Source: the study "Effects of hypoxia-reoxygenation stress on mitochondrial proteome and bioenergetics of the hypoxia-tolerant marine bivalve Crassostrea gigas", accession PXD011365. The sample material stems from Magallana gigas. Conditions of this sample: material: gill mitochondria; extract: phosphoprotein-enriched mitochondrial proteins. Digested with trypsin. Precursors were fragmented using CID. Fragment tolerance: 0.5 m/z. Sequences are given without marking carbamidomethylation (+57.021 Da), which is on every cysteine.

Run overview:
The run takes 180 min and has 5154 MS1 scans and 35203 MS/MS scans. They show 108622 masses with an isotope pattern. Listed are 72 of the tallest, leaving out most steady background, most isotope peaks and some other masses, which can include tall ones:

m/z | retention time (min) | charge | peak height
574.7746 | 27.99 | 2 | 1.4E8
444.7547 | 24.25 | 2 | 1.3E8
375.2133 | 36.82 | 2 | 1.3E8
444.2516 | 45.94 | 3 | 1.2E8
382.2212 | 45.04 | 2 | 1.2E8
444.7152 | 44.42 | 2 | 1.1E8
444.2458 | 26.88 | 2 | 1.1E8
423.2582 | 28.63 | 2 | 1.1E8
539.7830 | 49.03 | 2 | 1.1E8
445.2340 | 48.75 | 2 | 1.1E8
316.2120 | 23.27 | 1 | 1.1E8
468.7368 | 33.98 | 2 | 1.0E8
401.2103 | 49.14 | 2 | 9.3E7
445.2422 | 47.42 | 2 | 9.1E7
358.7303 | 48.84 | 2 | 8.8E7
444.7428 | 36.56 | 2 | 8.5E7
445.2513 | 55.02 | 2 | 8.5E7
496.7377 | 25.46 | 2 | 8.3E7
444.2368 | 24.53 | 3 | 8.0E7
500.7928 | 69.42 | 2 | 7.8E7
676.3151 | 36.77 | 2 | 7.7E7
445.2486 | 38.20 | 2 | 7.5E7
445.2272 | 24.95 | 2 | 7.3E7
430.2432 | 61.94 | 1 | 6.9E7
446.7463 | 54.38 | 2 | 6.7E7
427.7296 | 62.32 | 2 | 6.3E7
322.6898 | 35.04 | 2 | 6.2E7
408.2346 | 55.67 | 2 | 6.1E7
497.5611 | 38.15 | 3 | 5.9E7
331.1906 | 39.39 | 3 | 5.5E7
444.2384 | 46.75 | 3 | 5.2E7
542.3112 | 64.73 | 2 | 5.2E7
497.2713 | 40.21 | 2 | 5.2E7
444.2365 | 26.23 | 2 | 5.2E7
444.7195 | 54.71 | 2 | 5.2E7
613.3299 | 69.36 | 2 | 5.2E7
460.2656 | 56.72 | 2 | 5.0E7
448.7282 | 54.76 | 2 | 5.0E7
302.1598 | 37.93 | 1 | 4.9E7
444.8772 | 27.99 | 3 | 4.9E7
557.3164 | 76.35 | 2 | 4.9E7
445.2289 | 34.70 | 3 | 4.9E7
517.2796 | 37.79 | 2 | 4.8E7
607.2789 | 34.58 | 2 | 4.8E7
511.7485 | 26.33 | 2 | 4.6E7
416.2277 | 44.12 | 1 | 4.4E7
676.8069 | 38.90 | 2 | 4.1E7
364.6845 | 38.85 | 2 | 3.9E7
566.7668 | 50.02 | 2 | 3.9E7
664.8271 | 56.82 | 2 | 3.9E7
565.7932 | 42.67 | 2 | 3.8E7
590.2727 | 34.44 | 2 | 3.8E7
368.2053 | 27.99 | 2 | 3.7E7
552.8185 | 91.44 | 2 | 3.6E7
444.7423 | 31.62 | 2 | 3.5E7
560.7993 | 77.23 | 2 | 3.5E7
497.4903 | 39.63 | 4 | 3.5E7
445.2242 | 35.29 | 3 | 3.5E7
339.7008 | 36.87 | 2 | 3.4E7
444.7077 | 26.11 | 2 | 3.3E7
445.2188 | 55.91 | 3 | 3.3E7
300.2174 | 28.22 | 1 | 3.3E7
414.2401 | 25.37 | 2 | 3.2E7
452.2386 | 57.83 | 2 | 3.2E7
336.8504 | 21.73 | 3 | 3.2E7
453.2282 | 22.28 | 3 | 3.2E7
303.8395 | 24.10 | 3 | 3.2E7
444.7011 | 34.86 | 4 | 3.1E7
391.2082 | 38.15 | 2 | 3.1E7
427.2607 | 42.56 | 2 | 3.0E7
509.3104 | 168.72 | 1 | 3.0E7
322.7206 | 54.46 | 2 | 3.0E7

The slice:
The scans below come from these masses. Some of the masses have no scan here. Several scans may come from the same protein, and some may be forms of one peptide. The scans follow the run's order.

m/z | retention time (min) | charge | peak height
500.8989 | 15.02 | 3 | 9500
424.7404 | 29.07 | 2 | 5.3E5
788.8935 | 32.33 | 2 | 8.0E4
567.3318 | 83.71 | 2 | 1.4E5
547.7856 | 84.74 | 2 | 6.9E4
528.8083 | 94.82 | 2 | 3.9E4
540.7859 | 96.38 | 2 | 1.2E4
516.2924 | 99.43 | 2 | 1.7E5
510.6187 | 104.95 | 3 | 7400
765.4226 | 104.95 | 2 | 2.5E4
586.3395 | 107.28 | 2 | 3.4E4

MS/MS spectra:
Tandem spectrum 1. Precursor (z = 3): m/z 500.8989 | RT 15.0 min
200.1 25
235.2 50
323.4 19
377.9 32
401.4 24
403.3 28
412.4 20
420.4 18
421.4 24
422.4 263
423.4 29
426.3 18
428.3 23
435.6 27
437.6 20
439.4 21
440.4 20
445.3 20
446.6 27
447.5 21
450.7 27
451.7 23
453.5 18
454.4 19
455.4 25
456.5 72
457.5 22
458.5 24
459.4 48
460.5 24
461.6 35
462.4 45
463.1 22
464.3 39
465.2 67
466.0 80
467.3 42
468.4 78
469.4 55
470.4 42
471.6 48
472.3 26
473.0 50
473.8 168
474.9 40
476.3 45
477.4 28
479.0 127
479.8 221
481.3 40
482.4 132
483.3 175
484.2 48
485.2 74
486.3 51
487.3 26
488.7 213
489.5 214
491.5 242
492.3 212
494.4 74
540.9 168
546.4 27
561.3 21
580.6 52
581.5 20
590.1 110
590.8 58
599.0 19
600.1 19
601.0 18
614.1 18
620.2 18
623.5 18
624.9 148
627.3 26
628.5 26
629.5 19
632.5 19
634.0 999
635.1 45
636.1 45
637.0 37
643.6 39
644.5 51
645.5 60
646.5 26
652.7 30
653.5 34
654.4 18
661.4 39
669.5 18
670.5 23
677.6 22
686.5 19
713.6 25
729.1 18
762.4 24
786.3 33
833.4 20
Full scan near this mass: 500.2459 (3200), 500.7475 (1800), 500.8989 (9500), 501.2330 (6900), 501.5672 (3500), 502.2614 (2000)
Proposed sequence: SM[Oxidation]SVYCSPNKPSK
Conf.: highly likely
Source protein: Calcium-transporting ATPase (A0A8W8KGA5, Magallana gigas)
Fragment assignments:
670.5,y6
540.9,y9 2+
590.1,y10 2+
634.0,y11 2+
235.2,b2
624.9,y11-H2O 2+

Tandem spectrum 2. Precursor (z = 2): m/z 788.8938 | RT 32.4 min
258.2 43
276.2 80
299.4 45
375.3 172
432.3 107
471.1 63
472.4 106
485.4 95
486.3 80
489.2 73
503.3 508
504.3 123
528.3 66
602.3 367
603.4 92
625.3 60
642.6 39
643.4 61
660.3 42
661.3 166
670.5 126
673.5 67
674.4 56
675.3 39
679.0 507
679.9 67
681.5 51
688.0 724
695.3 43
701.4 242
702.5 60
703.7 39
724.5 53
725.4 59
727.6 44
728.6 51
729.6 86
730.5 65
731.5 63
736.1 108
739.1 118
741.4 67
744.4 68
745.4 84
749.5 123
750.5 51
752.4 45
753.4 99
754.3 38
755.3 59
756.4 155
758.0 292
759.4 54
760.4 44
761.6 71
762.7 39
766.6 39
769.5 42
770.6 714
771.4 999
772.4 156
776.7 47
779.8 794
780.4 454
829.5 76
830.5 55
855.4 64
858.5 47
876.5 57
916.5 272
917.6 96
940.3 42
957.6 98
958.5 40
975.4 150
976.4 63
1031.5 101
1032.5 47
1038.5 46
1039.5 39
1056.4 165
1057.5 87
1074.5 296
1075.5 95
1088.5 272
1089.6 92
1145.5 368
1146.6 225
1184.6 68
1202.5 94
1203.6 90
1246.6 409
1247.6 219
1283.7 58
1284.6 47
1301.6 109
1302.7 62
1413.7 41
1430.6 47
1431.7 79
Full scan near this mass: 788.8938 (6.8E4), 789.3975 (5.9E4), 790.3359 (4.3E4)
Proposed sequence: TTQTGGDSQVVQVEK
Conf.: almost certain
Source protein: ELMO domain-containing protein (A0A8W8IH73, Magallana gigas)
Fragment assignments:
276.2,y2
375.3,y3
503.3,y4
602.3,y5
701.4,y6
829.5,y7
916.5,y8
1031.5,y9
1088.5,y10
1145.5,y11
1246.6,y12
688.0,y13 2+
432.3,b4
489.2,b5
661.3,b7
876.5,b9
975.4,b10
1074.5,b11
1202.5,b12
1301.6,b13
1430.6,b14
258.2,y2-H2O
485.4,y4-H2O
679.0,y13-H2O 2+
471.1,b5-H2O
528.3,b6-H2O
1056.4,b11-H2O
1184.6,b12-H2O
1413.7,b14-NH3
779.8,parent-H2O 2+
504.3,y4 iso1
603.4,y5 iso1
702.5,y6 iso1
917.6,y8 iso1
976.4,b10 iso1
1032.5,y9 iso1
1075.5,b11 iso1
1089.6,y10 iso1
1146.6,y11 iso1
1247.6,y12 iso1
1302.7,b13 iso1

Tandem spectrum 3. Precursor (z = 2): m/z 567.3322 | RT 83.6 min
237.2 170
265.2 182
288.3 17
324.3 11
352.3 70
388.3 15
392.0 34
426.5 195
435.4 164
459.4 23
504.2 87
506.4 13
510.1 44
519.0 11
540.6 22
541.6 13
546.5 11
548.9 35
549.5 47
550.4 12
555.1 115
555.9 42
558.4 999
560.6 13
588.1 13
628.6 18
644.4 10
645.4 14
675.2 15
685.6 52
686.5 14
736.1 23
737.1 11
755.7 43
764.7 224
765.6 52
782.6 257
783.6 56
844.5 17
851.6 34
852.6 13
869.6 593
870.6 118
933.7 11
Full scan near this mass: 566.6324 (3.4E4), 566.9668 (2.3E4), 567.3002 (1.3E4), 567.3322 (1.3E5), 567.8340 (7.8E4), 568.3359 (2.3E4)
Proposed sequence: TYSPLLAAVAK
Conf.: almost certain
Source protein: W2 domain-containing protein (A0A8W8N441, Magallana gigas)
Fragment assignments:
388.3,y4
459.4,y5
685.6,y7
782.6,y8
392.0,y8 2+
869.6,y9
435.4,y9 2+
265.2,b2
352.3,b3
851.6,y9-H2O
426.5,y9-H2O 2+
237.2,a2
558.4,parent-H2O 2+
686.5,y7 iso1
783.6,y8 iso1
870.6,y9 iso1

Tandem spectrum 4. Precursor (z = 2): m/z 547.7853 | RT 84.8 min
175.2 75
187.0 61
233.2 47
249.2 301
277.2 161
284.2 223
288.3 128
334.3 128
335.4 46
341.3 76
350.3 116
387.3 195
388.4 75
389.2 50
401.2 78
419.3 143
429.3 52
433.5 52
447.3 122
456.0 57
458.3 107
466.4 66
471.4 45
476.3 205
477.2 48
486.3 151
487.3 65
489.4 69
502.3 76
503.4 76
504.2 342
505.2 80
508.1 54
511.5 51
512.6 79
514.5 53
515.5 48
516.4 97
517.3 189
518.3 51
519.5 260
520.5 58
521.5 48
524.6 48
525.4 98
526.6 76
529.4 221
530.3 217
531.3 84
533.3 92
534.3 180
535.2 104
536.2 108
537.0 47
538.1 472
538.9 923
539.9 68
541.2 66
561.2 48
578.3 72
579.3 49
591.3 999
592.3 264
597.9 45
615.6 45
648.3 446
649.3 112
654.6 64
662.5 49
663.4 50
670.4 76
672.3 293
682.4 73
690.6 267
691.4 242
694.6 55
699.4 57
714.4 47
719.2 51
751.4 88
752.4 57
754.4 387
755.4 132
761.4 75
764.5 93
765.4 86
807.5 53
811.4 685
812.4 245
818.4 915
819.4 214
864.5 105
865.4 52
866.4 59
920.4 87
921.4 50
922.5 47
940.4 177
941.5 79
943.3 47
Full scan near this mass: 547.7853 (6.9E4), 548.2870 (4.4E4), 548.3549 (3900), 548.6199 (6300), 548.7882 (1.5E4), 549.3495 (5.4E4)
Proposed sequence: GPEGYGFVLR
Conf.: almost certain
Source protein: SH3 and multiple ankyrin repeat domains protein 3 (CGI_10016389, K1RKG5, Magallana gigas)
Fragment assignments:
175.2,y1
288.3,y2
387.3,y3
534.3,y4
591.3,y5
754.4,y6
811.4,y7
940.4,y8
519.5,y9 2+
284.2,b3
504.2,b5
561.2,b6
807.5,b8
920.4,b9
516.4,y4-H2O
517.3,y4-NH3
486.3,b5-H2O
538.9,parent-H2O 2+
487.3,b5-H2O iso1
505.2,b5 iso1
518.3,y4-NH3 iso1
592.3,y5 iso1
755.4,y6 iso1
812.4,y7 iso1
921.4,b9 iso1
941.5,y8 iso1

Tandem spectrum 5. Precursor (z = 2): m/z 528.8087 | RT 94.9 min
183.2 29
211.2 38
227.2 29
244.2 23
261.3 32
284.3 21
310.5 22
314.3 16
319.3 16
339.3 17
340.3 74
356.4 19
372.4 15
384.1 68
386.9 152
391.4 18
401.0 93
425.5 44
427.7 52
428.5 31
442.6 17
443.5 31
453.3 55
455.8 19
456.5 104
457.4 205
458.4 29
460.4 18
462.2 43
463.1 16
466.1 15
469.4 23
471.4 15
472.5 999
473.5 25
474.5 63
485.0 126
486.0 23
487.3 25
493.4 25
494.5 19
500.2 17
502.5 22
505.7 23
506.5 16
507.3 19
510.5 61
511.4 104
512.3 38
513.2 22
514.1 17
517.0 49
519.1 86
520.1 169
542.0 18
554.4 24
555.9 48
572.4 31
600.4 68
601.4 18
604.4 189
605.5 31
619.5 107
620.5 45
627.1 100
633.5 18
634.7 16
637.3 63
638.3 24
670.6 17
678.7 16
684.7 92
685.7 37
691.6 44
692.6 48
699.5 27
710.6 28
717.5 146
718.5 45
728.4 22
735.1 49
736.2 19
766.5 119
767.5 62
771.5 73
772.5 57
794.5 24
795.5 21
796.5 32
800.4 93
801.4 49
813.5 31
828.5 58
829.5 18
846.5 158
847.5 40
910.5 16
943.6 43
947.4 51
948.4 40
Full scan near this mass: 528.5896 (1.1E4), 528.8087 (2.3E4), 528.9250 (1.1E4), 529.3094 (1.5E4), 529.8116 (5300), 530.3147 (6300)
Proposed sequence: LPELFPVNK
Conf.: almost certain
Source protein: W2 domain-containing protein (A0A8W8N441, Magallana gigas)
Fragment assignments:
261.3,y2
457.4,y4
604.4,y5
717.5,y6
846.5,y7
943.6,y8
472.5,y8 2+
211.2,b2
340.3,b3
453.3,b4
600.4,b5
796.5,b7
244.2,y2-NH3
183.2,a2
572.4,a5
520.1,parent-H2O 2+
458.4,y4 iso1
601.4,b5 iso1
605.5,y5 iso1
718.5,y6 iso1
847.5,y7 iso1

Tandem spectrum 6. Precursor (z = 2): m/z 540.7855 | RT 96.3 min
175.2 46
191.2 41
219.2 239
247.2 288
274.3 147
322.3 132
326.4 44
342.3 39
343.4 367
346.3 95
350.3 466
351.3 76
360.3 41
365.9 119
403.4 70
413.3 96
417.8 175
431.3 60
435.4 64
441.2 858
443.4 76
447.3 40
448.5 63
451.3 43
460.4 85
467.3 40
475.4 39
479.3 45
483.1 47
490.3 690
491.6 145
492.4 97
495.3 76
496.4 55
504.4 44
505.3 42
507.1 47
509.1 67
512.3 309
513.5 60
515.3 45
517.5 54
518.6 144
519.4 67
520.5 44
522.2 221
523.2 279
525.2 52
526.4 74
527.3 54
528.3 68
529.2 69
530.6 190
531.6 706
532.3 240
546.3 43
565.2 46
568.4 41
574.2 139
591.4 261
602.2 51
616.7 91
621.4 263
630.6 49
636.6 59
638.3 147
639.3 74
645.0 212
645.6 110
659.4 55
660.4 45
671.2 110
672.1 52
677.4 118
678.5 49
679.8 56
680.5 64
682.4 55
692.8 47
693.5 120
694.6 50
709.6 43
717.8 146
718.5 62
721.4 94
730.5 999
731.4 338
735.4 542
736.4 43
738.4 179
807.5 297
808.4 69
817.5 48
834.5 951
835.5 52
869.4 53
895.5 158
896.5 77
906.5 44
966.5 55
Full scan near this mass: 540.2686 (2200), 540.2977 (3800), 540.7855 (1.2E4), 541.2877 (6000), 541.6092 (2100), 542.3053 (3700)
Proposed sequence: FVVNMFPAR
Conf.: almost certain
Source protein: Short-chain collagen C4 (A0A8W8IHG7, Magallana gigas)
Fragment assignments:
175.2,y1
343.4,y3
490.3,y4
621.4,y5
735.4,y6
834.5,y7
417.8,y7 2+
247.2,b2
346.3,b3
460.4,b4
591.4,b5
738.4,b6
835.5,b7
906.5,b8
721.4,b6-NH3
219.2,a2
807.5,a7
531.6,parent-H2O 2+
736.4,y6 iso1

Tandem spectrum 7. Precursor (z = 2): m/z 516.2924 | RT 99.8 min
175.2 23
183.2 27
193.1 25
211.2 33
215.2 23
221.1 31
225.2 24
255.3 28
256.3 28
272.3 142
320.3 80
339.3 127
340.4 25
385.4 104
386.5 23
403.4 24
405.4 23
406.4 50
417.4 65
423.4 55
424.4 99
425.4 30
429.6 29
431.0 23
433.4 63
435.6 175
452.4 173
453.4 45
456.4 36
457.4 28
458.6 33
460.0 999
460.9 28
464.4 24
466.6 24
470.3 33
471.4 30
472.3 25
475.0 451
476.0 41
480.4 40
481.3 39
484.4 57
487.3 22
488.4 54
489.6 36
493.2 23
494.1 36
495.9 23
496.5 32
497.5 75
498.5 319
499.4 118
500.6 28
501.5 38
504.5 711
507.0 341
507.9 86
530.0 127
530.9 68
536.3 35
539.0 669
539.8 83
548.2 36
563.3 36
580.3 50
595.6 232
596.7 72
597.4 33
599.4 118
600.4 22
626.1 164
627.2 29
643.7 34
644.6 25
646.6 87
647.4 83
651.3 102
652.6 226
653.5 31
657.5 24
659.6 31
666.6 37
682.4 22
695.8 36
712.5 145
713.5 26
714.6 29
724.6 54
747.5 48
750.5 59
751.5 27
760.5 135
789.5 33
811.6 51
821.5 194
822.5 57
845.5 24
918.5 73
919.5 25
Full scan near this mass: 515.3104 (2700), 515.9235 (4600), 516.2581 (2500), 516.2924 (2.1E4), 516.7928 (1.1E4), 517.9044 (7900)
Proposed sequence: no peptide assigned

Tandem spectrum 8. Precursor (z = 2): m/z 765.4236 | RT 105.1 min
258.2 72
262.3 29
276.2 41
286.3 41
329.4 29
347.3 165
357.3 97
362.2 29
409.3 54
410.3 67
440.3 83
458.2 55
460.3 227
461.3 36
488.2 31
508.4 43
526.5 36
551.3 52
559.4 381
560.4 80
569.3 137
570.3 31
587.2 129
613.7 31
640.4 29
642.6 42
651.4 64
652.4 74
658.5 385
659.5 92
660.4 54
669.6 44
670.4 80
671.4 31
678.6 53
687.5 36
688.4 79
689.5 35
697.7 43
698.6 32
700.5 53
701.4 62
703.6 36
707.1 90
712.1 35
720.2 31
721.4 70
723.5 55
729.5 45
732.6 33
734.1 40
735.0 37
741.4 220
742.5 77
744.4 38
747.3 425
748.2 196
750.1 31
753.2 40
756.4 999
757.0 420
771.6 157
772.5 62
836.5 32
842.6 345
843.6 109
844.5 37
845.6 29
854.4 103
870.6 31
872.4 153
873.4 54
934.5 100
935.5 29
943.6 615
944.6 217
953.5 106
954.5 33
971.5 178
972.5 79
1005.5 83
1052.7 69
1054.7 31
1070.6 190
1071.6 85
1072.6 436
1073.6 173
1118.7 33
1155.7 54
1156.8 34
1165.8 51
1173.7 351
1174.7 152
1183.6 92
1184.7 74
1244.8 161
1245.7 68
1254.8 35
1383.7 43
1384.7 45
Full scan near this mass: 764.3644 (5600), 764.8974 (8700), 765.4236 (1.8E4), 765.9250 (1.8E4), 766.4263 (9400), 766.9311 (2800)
Proposed sequence: VGEATETALVVLAEK
Conf.: almost certain
Source protein: Calcium-transporting ATPase (A0A8W8KGA5, Magallana gigas)
Fragment assignments:
276.2,y2
347.3,y3
460.3,y4
559.4,y5
658.5,y6
771.6,y7
842.6,y8
943.6,y9
1072.6,y10
1173.7,y11
1244.8,y12
286.3,b3
357.3,b4
458.2,b5
587.2,b6
688.4,b7
872.4,b9
971.5,b10
1070.6,b11
1183.6,b12
1254.8,b13
1383.7,b14
640.4,y6-H2O
1054.7,y10-H2O
707.1,y14-H2O 2+
440.3,b5-H2O
569.3,b6-H2O
670.4,b7-H2O
741.4,b8-H2O
854.4,b9-H2O
953.5,b10-H2O
1052.7,b11-H2O
1165.8,b12-H2O
756.4,parent-H2O 2+
461.3,y4 iso1
560.4,y5 iso1
659.5,y6 iso1
671.4,b7-H2O iso1
689.5,b7 iso1
742.5,b8-H2O iso1
772.5,y7 iso1
843.6,y8 iso1
873.4,b9 iso1
944.6,y9 iso1
954.5,b10-H2O iso1
972.5,b10 iso1
1071.6,b11 iso1
1073.6,y10 iso1
1174.7,y11 iso1
1184.7,b12 iso1
1245.7,y12 iso1
1384.7,b14 iso1

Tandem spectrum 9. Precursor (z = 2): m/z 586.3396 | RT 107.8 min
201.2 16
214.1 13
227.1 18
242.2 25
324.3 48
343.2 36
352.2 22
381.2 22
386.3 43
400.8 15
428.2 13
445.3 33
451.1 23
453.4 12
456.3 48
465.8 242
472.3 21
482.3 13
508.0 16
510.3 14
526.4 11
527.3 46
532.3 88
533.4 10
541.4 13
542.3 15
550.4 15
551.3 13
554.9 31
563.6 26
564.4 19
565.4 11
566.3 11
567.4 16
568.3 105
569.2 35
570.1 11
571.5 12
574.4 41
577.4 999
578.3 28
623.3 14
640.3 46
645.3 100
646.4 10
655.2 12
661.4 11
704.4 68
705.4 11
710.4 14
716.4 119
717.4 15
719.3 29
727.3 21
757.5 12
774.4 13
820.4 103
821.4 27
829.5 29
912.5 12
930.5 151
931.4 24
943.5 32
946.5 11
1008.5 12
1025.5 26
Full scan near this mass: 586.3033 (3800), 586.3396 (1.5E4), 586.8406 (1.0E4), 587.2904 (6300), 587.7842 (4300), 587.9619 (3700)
Proposed sequence: DLNLALSNALK
Conf.: almost certain
Source protein: Chloride channel protein (CGI_10024297, K1QDM5, Magallana gigas)
Fragment assignments:
445.3,y4
532.3,y5
645.3,y6
716.4,y7
829.5,y8
943.5,y9
472.3,y9 2+
343.2,b3
456.3,b4
527.3,b5
640.3,b6
727.3,b7
1025.5,b10
242.2,y2-H2O
577.4,parent-H2O 2+
533.4,y5 iso1
646.4,y6 iso1
717.4,y7 iso1

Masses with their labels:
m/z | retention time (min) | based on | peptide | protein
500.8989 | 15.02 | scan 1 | SM[Oxidation]SVYCSPNKPSK | Calcium-transporting ATPase (A0A8W8KGA5)
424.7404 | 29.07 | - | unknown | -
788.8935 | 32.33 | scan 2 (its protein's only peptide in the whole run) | TTQTGGDSQVVQVEK | ELMO domain-containing protein (A0A8W8IH73) (rests on one peptide)
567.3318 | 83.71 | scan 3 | TYSPLLAAVAK | W2 domain-containing protein (A0A8W8N441)
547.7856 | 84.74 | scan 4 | GPEGYGFVLR | SH3 and multiple ankyrin repeat domains protein 3 (K1RKG5)
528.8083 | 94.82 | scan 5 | LPELFPVNK | W2 domain-containing protein (A0A8W8N441)
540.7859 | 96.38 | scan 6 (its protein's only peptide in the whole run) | FVVNMFPAR | Short-chain collagen C4 (A0A8W8IHG7) (rests on one peptide)
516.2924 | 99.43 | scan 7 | unknown | -
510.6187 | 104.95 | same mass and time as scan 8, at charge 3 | VGEATETALVVLAEK | Calcium-transporting ATPase (A0A8W8KGA5)
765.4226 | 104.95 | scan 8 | VGEATETALVVLAEK | Calcium-transporting ATPase (A0A8W8KGA5)
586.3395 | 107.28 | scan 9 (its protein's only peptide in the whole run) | DLNLALSNALK | Chloride channel protein (K1QDM5) (rests on one peptide)

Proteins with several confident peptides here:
- Scans 1 and 8: 2 peptides of Calcium-transporting ATPase (A0A8W8KGA5, Magallana gigas). These scans cover residues 437-451 and 493-505 of its 1020 residues.
- Scans 3 and 5: 2 peptides of W2 domain-containing protein (A0A8W8N441, Magallana gigas). These scans cover residues 268-276 and 376-386 of its 469 residues.